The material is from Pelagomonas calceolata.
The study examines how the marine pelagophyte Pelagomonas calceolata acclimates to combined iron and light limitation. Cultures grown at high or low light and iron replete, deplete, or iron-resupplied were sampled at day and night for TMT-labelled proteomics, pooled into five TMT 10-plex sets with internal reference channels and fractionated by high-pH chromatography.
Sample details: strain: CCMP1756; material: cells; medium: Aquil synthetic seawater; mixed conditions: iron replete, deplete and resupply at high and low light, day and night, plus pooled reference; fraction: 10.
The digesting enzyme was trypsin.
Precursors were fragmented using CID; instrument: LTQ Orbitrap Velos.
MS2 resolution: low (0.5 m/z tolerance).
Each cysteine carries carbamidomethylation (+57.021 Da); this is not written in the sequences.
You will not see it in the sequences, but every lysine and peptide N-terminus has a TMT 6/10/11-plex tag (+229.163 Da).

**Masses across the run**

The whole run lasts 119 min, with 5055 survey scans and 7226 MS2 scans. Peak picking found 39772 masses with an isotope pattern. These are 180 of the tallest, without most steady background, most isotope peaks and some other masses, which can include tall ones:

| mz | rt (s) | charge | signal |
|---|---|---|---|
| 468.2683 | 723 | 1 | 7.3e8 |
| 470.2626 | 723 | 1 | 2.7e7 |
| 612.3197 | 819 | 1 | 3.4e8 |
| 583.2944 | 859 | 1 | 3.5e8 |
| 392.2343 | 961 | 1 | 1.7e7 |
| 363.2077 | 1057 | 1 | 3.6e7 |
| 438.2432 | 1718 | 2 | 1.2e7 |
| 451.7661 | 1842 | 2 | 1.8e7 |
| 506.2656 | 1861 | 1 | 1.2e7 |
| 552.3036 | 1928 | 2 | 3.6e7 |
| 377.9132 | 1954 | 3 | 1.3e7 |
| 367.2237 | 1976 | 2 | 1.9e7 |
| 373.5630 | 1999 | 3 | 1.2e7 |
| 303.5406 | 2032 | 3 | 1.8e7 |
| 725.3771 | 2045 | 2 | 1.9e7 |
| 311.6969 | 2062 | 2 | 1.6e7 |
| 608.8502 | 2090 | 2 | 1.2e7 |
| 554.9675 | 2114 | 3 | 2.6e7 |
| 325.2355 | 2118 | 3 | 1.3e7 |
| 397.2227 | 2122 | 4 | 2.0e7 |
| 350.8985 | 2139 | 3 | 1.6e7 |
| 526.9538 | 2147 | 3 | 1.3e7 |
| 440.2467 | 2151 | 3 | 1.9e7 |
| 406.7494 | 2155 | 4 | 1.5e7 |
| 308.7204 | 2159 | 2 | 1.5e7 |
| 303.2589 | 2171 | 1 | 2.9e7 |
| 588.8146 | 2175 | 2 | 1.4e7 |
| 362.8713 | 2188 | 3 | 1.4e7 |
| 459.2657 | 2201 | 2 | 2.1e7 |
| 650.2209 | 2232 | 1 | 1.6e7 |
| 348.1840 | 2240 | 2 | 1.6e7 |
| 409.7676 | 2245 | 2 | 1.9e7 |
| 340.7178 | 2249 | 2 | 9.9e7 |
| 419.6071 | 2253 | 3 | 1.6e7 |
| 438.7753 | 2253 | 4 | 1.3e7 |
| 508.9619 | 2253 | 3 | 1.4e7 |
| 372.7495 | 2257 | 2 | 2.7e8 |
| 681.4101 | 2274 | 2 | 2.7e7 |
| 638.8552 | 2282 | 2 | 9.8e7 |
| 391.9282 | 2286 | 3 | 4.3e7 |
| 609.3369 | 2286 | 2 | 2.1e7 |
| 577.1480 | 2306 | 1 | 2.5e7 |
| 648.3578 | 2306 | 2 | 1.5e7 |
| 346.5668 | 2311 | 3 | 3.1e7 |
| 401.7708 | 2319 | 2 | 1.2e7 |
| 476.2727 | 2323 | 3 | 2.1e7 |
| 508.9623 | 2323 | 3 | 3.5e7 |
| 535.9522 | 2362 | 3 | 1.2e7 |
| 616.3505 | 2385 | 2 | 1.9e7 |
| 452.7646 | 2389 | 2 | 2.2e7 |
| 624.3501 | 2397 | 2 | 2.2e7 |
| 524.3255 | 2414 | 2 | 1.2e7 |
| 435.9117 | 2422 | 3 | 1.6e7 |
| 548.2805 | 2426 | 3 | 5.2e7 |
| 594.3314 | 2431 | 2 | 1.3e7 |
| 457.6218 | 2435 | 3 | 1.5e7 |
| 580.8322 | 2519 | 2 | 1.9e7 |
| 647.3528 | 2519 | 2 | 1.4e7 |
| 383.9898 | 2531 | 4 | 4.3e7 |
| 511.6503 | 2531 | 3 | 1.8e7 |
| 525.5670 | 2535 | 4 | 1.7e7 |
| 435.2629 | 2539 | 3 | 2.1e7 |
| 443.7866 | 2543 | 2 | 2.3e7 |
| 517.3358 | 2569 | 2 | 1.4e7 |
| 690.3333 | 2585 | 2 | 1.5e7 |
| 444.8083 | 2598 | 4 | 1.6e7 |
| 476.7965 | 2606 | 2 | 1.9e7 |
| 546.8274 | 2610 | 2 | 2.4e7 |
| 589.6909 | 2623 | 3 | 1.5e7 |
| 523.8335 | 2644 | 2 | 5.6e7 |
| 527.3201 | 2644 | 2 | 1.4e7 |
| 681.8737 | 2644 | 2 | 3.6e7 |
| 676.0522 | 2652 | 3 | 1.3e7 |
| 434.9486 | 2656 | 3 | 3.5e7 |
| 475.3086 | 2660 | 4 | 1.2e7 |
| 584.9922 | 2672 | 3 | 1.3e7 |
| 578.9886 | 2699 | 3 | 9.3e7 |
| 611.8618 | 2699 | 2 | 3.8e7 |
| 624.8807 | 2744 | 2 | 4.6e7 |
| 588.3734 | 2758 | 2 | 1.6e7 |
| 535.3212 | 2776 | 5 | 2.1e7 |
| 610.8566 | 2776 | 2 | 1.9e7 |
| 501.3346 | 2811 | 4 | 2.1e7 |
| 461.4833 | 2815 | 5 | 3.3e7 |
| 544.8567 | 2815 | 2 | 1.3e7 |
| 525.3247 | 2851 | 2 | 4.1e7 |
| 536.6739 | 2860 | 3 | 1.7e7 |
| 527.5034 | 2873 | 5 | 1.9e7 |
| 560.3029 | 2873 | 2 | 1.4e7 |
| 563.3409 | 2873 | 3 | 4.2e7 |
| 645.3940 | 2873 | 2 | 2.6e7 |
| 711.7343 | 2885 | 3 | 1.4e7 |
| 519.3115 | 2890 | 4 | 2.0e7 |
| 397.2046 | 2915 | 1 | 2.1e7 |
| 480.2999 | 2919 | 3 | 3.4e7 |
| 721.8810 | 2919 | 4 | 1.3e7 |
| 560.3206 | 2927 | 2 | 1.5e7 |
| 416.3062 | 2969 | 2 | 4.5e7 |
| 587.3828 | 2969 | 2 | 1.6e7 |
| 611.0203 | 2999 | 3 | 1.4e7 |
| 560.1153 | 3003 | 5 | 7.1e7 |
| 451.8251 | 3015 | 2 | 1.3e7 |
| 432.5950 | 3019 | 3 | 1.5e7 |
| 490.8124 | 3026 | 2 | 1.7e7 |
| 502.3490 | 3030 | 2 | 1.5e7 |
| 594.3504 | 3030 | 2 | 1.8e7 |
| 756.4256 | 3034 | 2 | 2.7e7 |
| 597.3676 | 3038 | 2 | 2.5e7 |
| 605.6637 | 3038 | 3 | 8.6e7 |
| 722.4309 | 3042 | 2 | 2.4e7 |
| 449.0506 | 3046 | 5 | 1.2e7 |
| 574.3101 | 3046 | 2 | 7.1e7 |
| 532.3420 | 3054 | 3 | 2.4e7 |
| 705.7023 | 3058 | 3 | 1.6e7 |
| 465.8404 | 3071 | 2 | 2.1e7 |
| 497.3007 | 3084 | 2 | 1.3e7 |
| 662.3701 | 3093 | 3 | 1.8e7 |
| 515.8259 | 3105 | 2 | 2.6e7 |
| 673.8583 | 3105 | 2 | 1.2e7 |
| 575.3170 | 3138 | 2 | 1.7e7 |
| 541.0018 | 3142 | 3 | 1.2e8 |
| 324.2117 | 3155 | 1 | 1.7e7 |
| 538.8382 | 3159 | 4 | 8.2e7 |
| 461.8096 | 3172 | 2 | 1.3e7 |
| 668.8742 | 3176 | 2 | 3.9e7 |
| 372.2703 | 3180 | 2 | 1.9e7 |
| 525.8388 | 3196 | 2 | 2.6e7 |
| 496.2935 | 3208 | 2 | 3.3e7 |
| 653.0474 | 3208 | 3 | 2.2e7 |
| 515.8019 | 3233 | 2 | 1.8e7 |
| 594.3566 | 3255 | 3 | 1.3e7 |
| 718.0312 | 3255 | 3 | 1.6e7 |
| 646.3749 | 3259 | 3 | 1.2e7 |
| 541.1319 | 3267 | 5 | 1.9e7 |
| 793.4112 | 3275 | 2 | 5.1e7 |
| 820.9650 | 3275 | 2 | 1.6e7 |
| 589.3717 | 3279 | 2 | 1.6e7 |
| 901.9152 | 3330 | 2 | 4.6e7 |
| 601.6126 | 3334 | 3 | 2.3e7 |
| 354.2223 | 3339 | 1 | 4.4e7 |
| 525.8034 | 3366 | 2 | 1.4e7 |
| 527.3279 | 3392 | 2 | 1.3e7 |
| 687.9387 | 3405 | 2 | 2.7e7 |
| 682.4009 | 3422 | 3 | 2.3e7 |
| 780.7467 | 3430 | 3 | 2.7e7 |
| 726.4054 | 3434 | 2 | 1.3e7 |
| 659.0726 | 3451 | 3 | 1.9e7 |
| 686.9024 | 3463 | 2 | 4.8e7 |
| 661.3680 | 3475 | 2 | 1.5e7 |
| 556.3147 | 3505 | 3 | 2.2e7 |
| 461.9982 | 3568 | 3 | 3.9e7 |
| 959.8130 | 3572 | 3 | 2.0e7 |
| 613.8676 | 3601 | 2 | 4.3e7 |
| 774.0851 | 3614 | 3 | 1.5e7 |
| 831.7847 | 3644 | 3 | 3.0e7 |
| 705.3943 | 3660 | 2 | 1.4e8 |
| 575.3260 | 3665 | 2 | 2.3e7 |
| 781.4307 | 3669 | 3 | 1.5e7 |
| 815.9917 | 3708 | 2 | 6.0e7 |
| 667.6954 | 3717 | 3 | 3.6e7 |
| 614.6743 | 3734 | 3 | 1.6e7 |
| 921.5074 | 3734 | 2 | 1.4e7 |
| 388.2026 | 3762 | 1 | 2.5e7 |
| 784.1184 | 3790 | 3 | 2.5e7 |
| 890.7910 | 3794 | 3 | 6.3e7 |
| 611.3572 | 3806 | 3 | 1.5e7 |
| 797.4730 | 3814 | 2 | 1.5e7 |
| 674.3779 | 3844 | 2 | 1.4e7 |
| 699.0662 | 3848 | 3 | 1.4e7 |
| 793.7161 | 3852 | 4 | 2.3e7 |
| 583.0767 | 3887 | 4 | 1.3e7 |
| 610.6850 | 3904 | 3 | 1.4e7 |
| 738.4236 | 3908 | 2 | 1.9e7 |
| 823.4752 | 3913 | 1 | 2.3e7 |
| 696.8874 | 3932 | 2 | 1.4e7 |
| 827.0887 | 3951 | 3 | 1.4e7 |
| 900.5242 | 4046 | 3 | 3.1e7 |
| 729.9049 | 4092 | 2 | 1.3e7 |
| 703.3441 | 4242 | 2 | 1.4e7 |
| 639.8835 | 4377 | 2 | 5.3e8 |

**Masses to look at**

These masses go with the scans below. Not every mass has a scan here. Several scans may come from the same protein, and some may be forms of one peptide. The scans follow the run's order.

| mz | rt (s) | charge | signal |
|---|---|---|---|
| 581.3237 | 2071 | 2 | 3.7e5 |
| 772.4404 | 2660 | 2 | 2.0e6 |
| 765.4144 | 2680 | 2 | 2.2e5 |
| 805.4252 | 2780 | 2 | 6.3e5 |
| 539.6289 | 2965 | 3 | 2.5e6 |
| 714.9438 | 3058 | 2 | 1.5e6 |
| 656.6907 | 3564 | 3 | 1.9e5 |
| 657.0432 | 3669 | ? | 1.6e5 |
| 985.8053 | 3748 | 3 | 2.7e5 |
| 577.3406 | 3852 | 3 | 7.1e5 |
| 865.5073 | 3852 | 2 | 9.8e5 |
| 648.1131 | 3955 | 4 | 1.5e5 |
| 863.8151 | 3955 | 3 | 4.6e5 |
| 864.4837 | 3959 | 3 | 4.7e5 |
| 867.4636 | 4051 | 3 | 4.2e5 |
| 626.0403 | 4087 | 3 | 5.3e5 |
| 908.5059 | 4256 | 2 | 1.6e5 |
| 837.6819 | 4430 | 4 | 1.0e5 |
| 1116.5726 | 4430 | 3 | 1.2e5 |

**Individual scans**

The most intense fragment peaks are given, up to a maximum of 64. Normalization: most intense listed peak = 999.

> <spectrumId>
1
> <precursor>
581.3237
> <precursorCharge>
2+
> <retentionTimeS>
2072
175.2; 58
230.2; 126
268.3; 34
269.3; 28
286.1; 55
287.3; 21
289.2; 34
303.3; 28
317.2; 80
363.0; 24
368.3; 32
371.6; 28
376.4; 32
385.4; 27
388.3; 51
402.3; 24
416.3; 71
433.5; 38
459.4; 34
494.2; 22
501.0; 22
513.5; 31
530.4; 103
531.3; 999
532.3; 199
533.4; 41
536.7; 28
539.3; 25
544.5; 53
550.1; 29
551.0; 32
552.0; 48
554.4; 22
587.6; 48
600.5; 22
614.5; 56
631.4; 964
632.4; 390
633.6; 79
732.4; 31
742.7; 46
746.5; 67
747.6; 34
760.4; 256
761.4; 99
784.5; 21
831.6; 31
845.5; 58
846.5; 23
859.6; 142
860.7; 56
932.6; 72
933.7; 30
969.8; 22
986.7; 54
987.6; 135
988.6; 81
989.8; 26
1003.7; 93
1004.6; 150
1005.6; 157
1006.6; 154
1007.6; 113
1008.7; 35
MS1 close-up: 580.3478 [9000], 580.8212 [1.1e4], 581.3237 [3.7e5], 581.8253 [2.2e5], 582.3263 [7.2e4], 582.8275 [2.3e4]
Rank 1: SVDTQVQR [99%]
Protein: Uncharacterized protein (PCAL00307_LOCUS17895, A0A7S4A3I3)
Labelled peaks:
175.2 → y1
289.2 → a1
303.3 → y2
317.2 → b1
388.3 → a2
402.3 → y3
416.3 → b2
530.4 → y4
531.3 → b3
532.3 → b3 isotope
631.4 → y5
732.4 → a5
746.5 → y6
747.6 → y6 isotope
760.4 → b5
761.4 → b5 isotope
845.5 → y7
846.5 → y7 isotope
859.6 → b6
860.7 → b6 isotope
987.6 → b7
988.6 → b7 isotope

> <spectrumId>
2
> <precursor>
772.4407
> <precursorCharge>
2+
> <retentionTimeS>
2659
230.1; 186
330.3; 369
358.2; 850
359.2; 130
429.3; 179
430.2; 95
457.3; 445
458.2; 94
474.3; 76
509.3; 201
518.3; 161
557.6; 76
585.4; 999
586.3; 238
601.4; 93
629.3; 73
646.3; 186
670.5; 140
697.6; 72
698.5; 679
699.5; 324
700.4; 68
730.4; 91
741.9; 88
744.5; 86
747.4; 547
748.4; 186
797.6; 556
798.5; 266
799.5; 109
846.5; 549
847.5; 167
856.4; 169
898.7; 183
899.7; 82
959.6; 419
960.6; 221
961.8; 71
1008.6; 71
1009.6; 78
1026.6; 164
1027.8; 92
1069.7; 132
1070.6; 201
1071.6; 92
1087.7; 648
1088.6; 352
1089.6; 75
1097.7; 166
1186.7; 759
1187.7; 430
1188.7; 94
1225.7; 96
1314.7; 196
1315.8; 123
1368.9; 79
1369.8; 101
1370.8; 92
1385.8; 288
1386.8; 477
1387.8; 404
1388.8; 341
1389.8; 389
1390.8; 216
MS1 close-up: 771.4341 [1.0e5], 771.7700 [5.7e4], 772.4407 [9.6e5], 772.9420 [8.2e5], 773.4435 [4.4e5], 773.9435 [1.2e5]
Rank 1: QVQLVTQAQGSR [99%]
Protein: Uncharacterized protein (PECAL_1P06210, A0A8J2S6X9)
Labelled peaks:
330.3 → a1
358.2 → b1
359.2 → b1 isotope
429.3 → a2 or y4-H2O
457.3 → b2
458.2 → b2 isotope
518.3 → y5
557.6 → a3
585.4 → b3
586.3 → b3 isotope
629.3 → y6-NH3
646.3 → y6
670.5 → a4
698.5 → b4
699.5 → b4 isotope
730.4 → y7-NH3
747.4 → y7
748.4 → y7 isotope
797.6 → b5
798.5 → b5 isotope
846.5 → y8
847.5 → y8 isotope
898.7 → b6
899.7 → b6 isotope
959.6 → y9
960.6 → y9 isotope
1008.6 → b7-H2O
1009.6 → b7-NH3
1026.6 → b7
1027.8 → b7 isotope
1069.7 → y10-H2O
1070.6 → y10-NH3
1071.6 → y10-NH3 isotope
1087.7 → y10
1088.6 → y10 isotope
1097.7 → b8
1186.7 → y11
1187.7 → y11 isotope
1225.7 → b9
1369.8 → b11
1370.8 → b11 isotope

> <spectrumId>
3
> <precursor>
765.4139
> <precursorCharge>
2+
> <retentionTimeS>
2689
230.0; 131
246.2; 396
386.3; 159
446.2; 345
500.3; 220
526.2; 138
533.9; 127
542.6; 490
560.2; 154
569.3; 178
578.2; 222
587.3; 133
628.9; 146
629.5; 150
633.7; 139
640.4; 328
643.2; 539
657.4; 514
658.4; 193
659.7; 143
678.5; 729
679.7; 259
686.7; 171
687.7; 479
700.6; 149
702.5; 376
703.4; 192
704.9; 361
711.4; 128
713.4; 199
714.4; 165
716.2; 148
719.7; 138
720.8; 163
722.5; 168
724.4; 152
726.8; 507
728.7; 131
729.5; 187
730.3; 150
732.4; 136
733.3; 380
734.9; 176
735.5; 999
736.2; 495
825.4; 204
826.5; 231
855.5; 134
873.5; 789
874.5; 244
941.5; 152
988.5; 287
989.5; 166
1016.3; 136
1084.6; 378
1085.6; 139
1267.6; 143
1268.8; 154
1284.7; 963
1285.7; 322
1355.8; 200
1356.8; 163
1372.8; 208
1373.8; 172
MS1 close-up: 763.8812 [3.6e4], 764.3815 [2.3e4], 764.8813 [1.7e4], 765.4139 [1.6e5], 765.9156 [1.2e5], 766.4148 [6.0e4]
Rank 1: GVRDALNEAEAR [80%] / something unlisted [20%]
Protein: AMP-dependent synthetase/ligase domain-containing protein (PCAL00307_LOCUS12480, A0A7S3ZXX3), if the peptide is right
Labelled peaks:
246.2 → y2
386.3 → b2
446.2 → y4
640.4 → b4-NH3
657.4 → b4
658.4 → b4 isotope
678.5 → b11^2+
700.6 → a5
711.4 → b5-NH3
855.5 → y8-H2O
873.5 → y8
874.5 → y8 isotope
988.5 → y9
989.5 → y9 isotope
1084.6 → b8
1085.6 → b8 isotope
1267.6 → b10-NH3
1284.7 → b10
1285.7 → b10 isotope
1355.8 → b11
1356.8 → b11 isotope

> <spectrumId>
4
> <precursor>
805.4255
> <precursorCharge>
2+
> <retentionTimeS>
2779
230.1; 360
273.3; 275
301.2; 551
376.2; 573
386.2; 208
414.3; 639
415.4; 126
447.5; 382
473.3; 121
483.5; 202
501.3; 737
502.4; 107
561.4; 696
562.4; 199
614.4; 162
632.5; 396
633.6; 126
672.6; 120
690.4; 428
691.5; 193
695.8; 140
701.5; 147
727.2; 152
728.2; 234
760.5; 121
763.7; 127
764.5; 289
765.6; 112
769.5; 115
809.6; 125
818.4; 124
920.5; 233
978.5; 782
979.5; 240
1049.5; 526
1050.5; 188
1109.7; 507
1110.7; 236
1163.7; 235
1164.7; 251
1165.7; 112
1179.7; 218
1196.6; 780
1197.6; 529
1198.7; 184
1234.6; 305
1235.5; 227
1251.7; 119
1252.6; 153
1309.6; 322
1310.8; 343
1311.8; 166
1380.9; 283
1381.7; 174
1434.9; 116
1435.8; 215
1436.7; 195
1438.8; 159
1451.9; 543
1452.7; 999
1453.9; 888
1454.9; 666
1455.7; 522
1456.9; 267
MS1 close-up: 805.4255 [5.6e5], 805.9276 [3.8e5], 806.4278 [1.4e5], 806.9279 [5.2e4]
Rank 1: ALSMCQENAK [99%]
Protein: CHCH domain-containing protein (PCAL00307_LOCUS15059, A0A7S3ZZZ5)
Labelled peaks:
273.3 → a1
301.2 → b1
376.2 → y1
386.2 → a2
414.3 → b2
415.4 → b2 isotope
447.5 → y2
473.3 → a3
483.5 → b3-H2O
501.3 → b3
502.4 → b3 isotope
561.4 → y3
562.4 → y3 isotope
614.4 → b4-H2O
632.5 → b4
633.6 → b4 isotope
690.4 → y4
691.5 → y4 isotope
818.4 → y5
920.5 → b6
978.5 → y6
979.5 → y6 isotope
1049.5 → b7
1050.5 → b7 isotope
1109.7 → y7
1110.7 → y7 isotope
1196.6 → y8
1197.6 → y8 isotope
1234.6 → b9
1235.5 → b9 isotope
1309.6 → y9

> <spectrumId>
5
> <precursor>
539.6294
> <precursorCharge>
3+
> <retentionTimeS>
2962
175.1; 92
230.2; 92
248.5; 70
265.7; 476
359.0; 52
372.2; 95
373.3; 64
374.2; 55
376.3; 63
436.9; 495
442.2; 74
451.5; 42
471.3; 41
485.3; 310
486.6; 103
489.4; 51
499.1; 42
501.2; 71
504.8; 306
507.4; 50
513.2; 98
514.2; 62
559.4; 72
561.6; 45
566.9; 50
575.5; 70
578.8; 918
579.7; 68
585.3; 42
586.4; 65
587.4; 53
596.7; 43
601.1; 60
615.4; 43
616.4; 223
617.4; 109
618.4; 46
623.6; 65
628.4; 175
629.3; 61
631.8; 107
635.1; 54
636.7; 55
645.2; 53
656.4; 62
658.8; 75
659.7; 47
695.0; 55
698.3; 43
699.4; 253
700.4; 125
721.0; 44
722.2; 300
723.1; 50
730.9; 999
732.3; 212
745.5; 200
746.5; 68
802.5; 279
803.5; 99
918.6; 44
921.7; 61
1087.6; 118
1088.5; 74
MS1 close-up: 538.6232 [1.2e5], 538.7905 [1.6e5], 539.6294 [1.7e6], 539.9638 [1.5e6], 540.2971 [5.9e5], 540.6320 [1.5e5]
Rank 1: AALMEGVADAQRR [99%]
Protein: HIT domain-containing protein (PCAL00307_LOCUS21550, A0A7S4EDA1)
Labelled peaks:
175.1 → y1
230.2 → y3^2+
265.7 → y4^2+
372.2 → b2
436.9 → y8^2+
485.3 → b3
501.2 → y9^2+
513.2 → y4-NH3
566.9 → y10^2+
616.4 → b4
617.4 → b4 isotope
623.6 → y11^2+
628.4 → y5-NH3
629.3 → y5-NH3 isotope
658.8 → y12^2+
698.3 → y6-H2O
699.4 → y6-NH3
700.4 → y6-NH3 isotope
722.2 → b12^2+
745.5 → b5
746.5 → b5 isotope
802.5 → b6
803.5 → b6 isotope
1087.6 → b9
1088.5 → b9 isotope

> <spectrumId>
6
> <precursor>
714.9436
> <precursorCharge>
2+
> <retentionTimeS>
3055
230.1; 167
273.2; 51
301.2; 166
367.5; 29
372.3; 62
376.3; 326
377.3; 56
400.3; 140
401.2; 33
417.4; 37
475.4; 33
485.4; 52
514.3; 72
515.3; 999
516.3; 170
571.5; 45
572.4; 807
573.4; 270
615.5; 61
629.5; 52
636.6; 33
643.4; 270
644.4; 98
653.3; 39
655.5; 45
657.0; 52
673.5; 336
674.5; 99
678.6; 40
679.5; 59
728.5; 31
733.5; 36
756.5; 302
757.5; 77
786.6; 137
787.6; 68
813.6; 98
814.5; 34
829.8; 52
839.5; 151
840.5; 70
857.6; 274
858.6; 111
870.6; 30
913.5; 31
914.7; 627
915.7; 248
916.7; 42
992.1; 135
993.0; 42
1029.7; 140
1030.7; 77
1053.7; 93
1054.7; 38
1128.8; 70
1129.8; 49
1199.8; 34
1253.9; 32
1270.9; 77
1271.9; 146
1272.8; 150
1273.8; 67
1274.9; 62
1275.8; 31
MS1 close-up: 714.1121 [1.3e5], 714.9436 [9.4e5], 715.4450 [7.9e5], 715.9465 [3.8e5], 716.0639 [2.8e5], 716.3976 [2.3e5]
Rank 1: AVDGALTPVK [99%]
Protein: Peptidase C1A papain C-terminal domain-containing protein (PECAL_2P01950, A0A8J2SGE2)
Labelled peaks:
273.2 → a1
301.2 → b1
372.3 → a2
376.3 → y1
377.3 → y1 isotope
400.3 → b2
401.2 → b2 isotope
475.4 → y2
515.3 → b3
516.3 → b3 isotope
572.4 → y3
573.4 → y3 isotope
615.5 → a5
643.4 → b5
644.4 → b5 isotope
655.5 → y4-H2O
673.5 → y4
674.5 → y4 isotope
728.5 → a6
756.5 → b6
757.5 → b6 isotope
786.6 → y5
787.6 → y5 isotope
839.5 → b7-H2O
840.5 → b7-H2O isotope
857.6 → y6 or b7
914.7 → y7
915.7 → y7 isotope
1029.7 → y8
1030.7 → y8 isotope
1053.7 → b9
1054.7 → b9 isotope
1128.8 → y9
1129.8 → y9 isotope

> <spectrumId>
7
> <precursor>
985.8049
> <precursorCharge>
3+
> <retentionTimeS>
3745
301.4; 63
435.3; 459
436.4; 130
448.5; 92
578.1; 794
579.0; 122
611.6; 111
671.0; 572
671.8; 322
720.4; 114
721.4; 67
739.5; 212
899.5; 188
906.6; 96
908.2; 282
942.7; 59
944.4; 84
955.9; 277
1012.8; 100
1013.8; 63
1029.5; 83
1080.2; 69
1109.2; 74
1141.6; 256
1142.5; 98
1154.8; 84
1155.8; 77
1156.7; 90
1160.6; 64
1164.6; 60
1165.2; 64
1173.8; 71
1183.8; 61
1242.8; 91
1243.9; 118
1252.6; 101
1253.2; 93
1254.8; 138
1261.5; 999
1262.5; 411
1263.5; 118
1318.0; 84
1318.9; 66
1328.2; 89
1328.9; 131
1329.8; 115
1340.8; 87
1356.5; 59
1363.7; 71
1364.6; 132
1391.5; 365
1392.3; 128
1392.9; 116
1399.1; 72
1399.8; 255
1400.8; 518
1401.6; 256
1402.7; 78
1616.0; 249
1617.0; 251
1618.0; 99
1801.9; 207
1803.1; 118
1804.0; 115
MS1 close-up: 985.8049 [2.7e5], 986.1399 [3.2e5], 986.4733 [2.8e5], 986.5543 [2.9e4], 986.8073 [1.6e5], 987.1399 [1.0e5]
Rank 1: AFYQCLETSNGDADKCSDLFR [99%]
Protein: CHCH domain-containing protein (PCAL00307_LOCUS15059, A0A7S3ZZZ5)
Labelled peaks:
301.4 → b1
435.3 → y3
436.4 → y3 isotope
448.5 → b2
578.1 → y7^2+
671.0 → y9^2+
739.5 → b4
899.5 → b5
908.2 → y14^2+
1080.2 → b15^2+
1109.2 → y17^2+
1141.6 → b7
1142.5 → b7 isotope
1154.8 → y7
1155.8 → y7 isotope
1254.8 → y19^2+
1261.5 → b18^2+
1318.0 → b19^2+
1328.2 → y20^2+
1340.8 → y9
1391.5 → b20^2+
1801.9 → b14
1803.1 → b14 isotope

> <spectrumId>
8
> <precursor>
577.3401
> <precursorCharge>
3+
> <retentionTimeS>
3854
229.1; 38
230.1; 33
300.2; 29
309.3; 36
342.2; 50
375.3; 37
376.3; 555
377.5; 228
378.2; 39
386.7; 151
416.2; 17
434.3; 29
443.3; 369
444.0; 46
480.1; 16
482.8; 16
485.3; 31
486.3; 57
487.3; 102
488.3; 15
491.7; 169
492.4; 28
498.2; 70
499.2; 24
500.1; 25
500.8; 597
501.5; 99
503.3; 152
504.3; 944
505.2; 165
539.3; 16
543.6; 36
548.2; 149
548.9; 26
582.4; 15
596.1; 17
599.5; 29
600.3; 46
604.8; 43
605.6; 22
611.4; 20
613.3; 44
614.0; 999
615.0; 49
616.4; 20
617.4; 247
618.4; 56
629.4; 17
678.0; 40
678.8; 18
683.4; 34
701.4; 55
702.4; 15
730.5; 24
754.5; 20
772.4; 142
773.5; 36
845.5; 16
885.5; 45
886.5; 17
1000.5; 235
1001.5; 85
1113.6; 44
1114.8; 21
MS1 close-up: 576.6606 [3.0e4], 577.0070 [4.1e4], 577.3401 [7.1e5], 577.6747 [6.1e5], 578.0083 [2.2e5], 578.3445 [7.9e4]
Rank 1: DASPTALDLLQK [99%]
Protein: Mitogen-activated protein kinase (PECAL_3P25400, A0A8J2WYE0)
Labelled peaks:
309.3 → y3^2+
376.3 → y1
386.7 → b6^2+
416.2 → b2
434.3 → b7-H2O^2+
443.3 → b7^2+
485.3 → b3-H2O
486.3 → y2-H2O
487.3 → y2-NH3
488.3 → y2-NH3 isotope
491.7 → b8-H2O^2+
500.8 → b8^2+
503.3 → b3
504.3 → y2
505.2 → y2 isotope
548.2 → b9-H2O^2+
599.5 → y3-H2O
600.3 → b4
604.8 → b10-H2O^2+
614.0 → b10^2+
617.4 → y3
618.4 → y3 isotope
678.0 → b11^2+
683.4 → b5-H2O
701.4 → b5
702.4 → b5 isotope
730.5 → y4
772.4 → b6
773.5 → b6 isotope
845.5 → y5
885.5 → b7
886.5 → b7 isotope
1000.5 → b8
1001.5 → b8 isotope
1113.6 → b9
1114.8 → b9 isotope

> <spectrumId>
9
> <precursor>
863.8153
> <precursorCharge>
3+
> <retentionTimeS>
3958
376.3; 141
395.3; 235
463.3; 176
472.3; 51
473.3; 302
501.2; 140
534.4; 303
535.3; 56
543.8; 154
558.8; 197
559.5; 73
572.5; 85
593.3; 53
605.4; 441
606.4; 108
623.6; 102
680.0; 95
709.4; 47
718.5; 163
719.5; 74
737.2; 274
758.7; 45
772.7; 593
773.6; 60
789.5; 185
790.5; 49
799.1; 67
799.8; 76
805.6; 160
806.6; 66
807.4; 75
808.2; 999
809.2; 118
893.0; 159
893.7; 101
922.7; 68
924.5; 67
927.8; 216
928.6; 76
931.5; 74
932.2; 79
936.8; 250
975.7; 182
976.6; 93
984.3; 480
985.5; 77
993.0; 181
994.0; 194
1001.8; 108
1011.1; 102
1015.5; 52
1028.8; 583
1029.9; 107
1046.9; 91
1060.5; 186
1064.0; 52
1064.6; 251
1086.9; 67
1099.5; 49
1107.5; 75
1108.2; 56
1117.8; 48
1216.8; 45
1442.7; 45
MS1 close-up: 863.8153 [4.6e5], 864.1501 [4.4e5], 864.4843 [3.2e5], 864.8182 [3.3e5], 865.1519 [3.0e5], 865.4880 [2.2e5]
Rank 1: KSDPDDELNAALGSLAASK [99%]
Protein: Multiprotein bridging factor 1 N-terminal domain-containing protein (PECAL_3P00640, A0A8J2SCS4)
Labelled peaks:
376.3 → y1
395.3 → b3^2+
463.3 → y2
501.2 → b5^2+
534.4 → y3
535.3 → y3 isotope
558.8 → b6^2+
605.4 → y4
606.4 → y4 isotope
623.6 → b7^2+
680.0 → b8^2+
718.5 → y5
719.5 → y5 isotope
737.2 → b9^2+
772.7 → b10^2+
789.5 → b3
790.5 → b3 isotope
799.1 → b11-H2O^2+
805.6 → y6
806.6 → y6 isotope
808.2 → b11^2+
893.0 → b13^2+
927.8 → b14-H2O^2+
936.8 → b14^2+
975.7 → y8
976.6 → y8 isotope
984.3 → b15-H2O^2+
993.0 → b15^2+ or y18-H2O^2+
1028.8 → b16^2+
1107.5 → b18^2+
1117.8 → y10

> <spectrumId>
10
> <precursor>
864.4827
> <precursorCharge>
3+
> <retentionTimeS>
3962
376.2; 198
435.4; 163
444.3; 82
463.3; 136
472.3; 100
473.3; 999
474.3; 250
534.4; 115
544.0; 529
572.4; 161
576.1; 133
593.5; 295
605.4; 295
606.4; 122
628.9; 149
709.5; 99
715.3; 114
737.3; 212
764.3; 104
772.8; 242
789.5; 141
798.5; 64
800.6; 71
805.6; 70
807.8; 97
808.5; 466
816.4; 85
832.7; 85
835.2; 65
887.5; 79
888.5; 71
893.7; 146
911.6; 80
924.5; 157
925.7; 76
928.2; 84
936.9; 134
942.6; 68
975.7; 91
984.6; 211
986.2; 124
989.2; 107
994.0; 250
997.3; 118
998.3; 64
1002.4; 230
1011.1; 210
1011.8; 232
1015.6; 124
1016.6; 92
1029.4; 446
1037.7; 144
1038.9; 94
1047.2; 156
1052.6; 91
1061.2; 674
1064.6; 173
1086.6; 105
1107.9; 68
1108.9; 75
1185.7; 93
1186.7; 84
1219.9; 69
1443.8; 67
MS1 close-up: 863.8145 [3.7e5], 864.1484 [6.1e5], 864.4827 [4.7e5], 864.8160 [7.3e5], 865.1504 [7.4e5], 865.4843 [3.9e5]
Rank 1: KSDPDDELN[Deamidated]AALGSLAASK with an M+1 precursor [90%]
Protein: Multiprotein bridging factor 1 N-terminal domain-containing protein (PECAL_3P00640, A0A8J2SCS4)
Labelled peaks:
376.2 → y1
463.3 → y2
534.4 → y3
605.4 → y4
606.4 → y4 isotope
737.3 → b9^2+
772.8 → b10^2+
789.5 → b3
805.6 → y6
808.5 → b11^2+
893.7 → b13^2+
928.2 → b14-H2O^2+
936.9 → b14^2+
975.7 → y8
984.6 → b15-H2O^2+ or b5-NH3
1002.4 → y18^2+
1029.4 → b16^2+
1064.6 → b17^2+
1107.9 → b18^2+

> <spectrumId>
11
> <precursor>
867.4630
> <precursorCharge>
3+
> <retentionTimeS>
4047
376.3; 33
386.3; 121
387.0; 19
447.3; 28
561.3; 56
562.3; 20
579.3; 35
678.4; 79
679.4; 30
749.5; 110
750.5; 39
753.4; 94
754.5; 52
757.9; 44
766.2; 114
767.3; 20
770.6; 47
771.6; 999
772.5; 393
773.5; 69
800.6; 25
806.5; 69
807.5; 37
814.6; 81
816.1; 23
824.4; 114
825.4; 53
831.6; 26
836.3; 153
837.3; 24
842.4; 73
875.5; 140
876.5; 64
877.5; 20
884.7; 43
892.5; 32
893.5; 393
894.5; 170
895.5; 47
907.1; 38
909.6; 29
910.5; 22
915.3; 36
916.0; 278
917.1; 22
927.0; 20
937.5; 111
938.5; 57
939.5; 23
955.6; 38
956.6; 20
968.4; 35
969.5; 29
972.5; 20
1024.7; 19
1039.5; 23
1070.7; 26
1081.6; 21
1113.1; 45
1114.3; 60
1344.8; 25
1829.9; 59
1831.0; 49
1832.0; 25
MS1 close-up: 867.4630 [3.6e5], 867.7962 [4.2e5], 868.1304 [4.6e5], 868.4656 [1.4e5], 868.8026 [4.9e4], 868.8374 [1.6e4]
Rank 1: SFDVAGSPPEQWDAIPLNAK [99%]
Protein: Plastid light harvesting protein (PECAL_1P15680, A0A8J2SB91)
Labelled peaks:
376.3 → y1
386.3 → y5^2+
579.3 → b3
678.4 → b4
679.4 → b4 isotope
749.5 → b5
750.5 → b5 isotope
753.4 → y5-H2O
754.5 → y5-H2O isotope
766.2 → b12^2+
771.6 → y5
772.5 → y5 isotope
806.5 → b6
807.5 → b6 isotope
814.6 → b13-H2O^2+
875.5 → b7-H2O
876.5 → b7-H2O isotope
884.7 → y6
893.5 → b7
894.5 → b7 isotope
972.5 → b8-H2O
1070.7 → y8
1113.1 → b19^2+
1344.8 → b11
1829.9 → b15
1831.0 → b15 isotope

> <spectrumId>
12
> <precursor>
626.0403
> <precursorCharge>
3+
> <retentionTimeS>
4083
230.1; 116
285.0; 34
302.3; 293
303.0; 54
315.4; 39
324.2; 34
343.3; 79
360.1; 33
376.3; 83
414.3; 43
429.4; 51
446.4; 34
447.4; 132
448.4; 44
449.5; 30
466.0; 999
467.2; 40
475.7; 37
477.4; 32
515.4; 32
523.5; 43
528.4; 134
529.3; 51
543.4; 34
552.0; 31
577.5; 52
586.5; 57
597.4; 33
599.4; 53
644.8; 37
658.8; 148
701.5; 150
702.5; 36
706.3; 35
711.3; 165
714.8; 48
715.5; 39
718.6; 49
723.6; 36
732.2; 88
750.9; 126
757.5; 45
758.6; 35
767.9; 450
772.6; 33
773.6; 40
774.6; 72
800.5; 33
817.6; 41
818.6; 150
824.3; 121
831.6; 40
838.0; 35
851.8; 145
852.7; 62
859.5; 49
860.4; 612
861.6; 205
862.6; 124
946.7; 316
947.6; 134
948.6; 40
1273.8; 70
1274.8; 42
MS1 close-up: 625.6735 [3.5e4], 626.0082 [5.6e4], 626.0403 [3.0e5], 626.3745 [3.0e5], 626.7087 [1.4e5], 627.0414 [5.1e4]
Rank 1: IANVFGDLVDAKR [99%]
Protein: Mitogen-activated protein kinase (PECAL_3P25400, A0A8J2WYE0)
Labelled peaks:
302.3 → y3^2+
315.4 → a1
343.3 → b1
414.3 → b2
466.0 → y6^2+
515.4 → y2-NH3
523.5 → y7^2+
528.4 → b3
529.3 → b3 isotope
552.0 → y8^2+
586.5 → y3-NH3
701.5 → y4-NH3
702.5 → y4-NH3 isotope
718.6 → y4
732.2 → y11^2+
757.5 → b5-NH3
767.9 → y12^2+
774.6 → b5
800.5 → y5-NH3
817.6 → y5
831.6 → b6
851.8 → b12^2+
946.7 → b7
947.6 → b7 isotope
1273.8 → b10
1274.8 → b10 isotope

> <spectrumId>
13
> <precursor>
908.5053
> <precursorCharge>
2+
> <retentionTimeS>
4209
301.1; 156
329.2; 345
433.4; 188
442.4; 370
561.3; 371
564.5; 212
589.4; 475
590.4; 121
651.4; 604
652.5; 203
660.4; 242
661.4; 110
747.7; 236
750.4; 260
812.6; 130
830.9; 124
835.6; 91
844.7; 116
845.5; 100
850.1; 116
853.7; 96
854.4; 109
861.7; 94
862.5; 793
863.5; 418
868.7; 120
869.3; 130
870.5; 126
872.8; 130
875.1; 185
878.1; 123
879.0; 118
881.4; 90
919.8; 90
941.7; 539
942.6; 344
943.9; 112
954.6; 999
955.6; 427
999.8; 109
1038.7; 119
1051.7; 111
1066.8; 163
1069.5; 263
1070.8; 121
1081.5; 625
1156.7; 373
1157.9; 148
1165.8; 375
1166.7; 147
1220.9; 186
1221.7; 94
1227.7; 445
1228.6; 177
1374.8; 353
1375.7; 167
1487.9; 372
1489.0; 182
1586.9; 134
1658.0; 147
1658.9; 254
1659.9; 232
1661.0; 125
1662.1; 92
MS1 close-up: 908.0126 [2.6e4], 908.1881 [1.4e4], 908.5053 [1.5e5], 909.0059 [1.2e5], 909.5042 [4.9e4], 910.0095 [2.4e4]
Rank 1: VLFASDGFVSMGK [99%]
Protein: AMP-dependent synthetase/ligase domain-containing protein (PECAL_4P07000, A0A8J2X0F1)
Labelled peaks:
329.2 → b1
433.4 → y2
442.4 → b2
561.3 → a3
589.4 → b3
590.4 → b3 isotope
651.4 → y4
652.5 → y4 isotope
660.4 → b4
661.4 → b4 isotope
750.4 → y5
862.5 → b6
863.5 → b6 isotope
954.6 → y7
955.6 → y7 isotope
1038.7 → a8
1069.5 → y8
1156.7 → y9
1165.8 → b9
1166.7 → b9 isotope
1227.7 → y10
1228.6 → y10 isotope
1374.8 → y11
1375.7 → y11 isotope
1487.9 → y12
1489.0 → y12 isotope

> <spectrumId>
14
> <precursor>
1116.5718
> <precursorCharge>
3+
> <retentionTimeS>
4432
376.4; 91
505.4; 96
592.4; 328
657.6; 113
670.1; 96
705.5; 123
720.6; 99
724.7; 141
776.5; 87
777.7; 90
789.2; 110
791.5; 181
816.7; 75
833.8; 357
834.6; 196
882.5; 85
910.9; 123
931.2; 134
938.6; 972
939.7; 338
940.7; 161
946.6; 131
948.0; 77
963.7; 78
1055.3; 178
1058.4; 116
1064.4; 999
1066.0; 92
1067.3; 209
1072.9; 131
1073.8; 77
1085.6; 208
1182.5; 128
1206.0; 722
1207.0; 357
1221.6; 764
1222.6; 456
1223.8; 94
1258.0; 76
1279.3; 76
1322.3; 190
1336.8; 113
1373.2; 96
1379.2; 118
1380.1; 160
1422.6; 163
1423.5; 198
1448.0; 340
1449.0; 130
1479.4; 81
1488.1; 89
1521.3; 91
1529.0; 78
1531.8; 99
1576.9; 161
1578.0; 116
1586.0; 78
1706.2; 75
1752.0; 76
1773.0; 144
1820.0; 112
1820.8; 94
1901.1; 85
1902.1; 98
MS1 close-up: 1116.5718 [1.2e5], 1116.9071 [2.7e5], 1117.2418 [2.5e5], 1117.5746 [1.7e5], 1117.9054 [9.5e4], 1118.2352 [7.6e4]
Rank 1: CAGMAAFPDAPPIGSVEPDFAALGALSEK [99%]
Protein: HIT domain-containing protein (PCAL00307_LOCUS21550, A0A7S4EDA1)
Labelled peaks:
376.4 → y1
505.4 → y2
592.4 → y3
705.5 → y4
724.7 → y12^2+
776.5 → y5
789.2 → y13^2+
791.5 → b6
816.7 → y6-NH3
833.8 → y6
834.6 → y6 isotope
910.9 → y16^2+
938.6 → b7
939.7 → b7 isotope
946.6 → y7
1055.3 → y19-H2O^2+
1064.4 → y19^2+
1206.0 → y22^2+
1221.6 → b10
1222.6 → b10 isotope
1279.3 → y23^2+
1322.3 → b25^2+
1422.6 → b27^2+
1448.0 → y12
1449.0 → y12 isotope
1529.0 → b13
1576.9 → y13
1578.0 → y13 isotope
1586.0 → b14
1820.0 → y16
1820.8 → y16 isotope
1901.1 → b17
1902.1 → b17 isotope

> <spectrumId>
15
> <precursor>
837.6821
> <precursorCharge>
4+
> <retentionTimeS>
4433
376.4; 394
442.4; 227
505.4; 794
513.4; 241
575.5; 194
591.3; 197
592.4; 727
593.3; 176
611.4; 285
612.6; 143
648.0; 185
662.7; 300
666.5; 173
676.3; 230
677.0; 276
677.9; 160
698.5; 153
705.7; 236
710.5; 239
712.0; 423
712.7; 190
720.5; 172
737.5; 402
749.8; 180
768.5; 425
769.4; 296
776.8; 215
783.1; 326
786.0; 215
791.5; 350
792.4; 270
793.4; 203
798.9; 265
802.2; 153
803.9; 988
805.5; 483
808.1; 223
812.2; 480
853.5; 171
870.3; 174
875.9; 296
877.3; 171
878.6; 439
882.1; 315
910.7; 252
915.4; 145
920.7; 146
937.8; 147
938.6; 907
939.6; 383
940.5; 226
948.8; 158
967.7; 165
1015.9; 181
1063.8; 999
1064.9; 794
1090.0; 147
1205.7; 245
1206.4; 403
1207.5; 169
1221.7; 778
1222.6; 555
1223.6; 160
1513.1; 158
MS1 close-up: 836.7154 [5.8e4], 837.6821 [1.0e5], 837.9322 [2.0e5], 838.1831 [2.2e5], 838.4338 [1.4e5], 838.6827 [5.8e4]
The same neutral mass as scan 14, in a different charge state and at about the same time. Shared peaks include that scan's b6, b7, b10, y1, y2, y3, y16^2+ and y22^2+.
Rank 1: CAGMAAFPDAPPIGSVEPDFAALGALSEK [90%]
Protein: HIT domain-containing protein (PCAL00307_LOCUS21550, A0A7S4EDA1)
Labelled peaks:
376.4 → y1
505.4 → y2
592.4 → y3
593.3 → y3 isotope
720.5 → b5
791.5 → b6
882.1 → y15^2+
910.7 → y16^2+
938.6 → b7
939.6 → b7 isotope
1015.9 → y18^2+
1205.7 → y22^2+
1221.7 → b10
1222.6 → b10 isotope

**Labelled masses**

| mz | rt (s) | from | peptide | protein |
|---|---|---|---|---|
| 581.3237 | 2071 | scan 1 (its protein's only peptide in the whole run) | SVDTQVQR | Uncharacterized protein (A0A7S4A3I3) (rests on one peptide) |
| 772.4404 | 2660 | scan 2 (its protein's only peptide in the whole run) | QVQLVTQAQGSR | Uncharacterized protein (A0A8J2S6X9) (rests on one peptide) |
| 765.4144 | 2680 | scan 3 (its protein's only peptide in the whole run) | GVRDALNEAEAR (uncertain) | AMP-dependent synthetase/ligase domain-containing protein (A0A7S3ZXX3), if the peptide is right (rests on one peptide) |
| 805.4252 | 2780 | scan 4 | ALSMCQENAK | CHCH domain-containing protein (A0A7S3ZZZ5) |
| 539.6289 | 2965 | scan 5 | AALMEGVADAQRR | HIT domain-containing protein (A0A7S4EDA1) |
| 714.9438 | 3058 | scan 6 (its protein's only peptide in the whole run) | AVDGALTPVK | Peptidase C1A papain C-terminal domain-containing protein (A0A8J2SGE2) (rests on one peptide) |
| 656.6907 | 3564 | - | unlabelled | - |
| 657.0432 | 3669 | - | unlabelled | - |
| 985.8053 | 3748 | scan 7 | AFYQCLETSNGDADKCSDLFR | CHCH domain-containing protein (A0A7S3ZZZ5) |
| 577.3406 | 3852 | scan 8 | DASPTALDLLQK | Mitogen-activated protein kinase (A0A8J2WYE0) |
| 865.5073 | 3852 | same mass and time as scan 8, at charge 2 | DASPTALDLLQK | Mitogen-activated protein kinase (A0A8J2WYE0) |
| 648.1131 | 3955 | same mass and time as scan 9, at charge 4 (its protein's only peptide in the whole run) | KSDPDDELNAALGSLAASK | Multiprotein bridging factor 1 N-terminal domain-containing protein (A0A8J2SCS4) (rests on one peptide) |
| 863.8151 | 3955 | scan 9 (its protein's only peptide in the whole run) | KSDPDDELNAALGSLAASK | Multiprotein bridging factor 1 N-terminal domain-containing protein (A0A8J2SCS4) (rests on one peptide) |
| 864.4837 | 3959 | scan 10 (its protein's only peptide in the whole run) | KSDPDDELN[Deamidated]AALGSLAASK with an M+1 precursor | Multiprotein bridging factor 1 N-terminal domain-containing protein (A0A8J2SCS4) (rests on one peptide) |
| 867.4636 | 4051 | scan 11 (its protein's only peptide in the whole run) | SFDVAGSPPEQWDAIPLNAK | Plastid light harvesting protein (A0A8J2SB91) (rests on one peptide) |
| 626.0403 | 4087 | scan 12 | IANVFGDLVDAKR | Mitogen-activated protein kinase (A0A8J2WYE0) |
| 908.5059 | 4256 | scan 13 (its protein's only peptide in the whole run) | VLFASDGFVSMGK | AMP-dependent synthetase/ligase domain-containing protein (A0A8J2X0F1) (rests on one peptide) |
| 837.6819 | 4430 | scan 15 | CAGMAAFPDAPPIGSVEPDFAALGALSEK | HIT domain-containing protein (A0A7S4EDA1) |
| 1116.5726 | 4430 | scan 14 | CAGMAAFPDAPPIGSVEPDFAALGALSEK | HIT domain-containing protein (A0A7S4EDA1) |

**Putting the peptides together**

- Scans 4 and 7: 2 peptides of CHCH domain-containing protein (PCAL00307_LOCUS15059, A0A7S3ZZZ5). These scans cover residues 110-140 of its 144 residues.
- Scans 5, 14 and 15: 2 peptides of HIT domain-containing protein (PCAL00307_LOCUS21550, A0A7S4EDA1). These scans cover residues 129-141 and 183-211 of its 215 residues.
- Scans 8 and 12: 2 peptides of Mitogen-activated protein kinase (PECAL_3P25400, A0A8J2WYE0). These scans cover residues 54-66 and 282-293 of its 385 residues.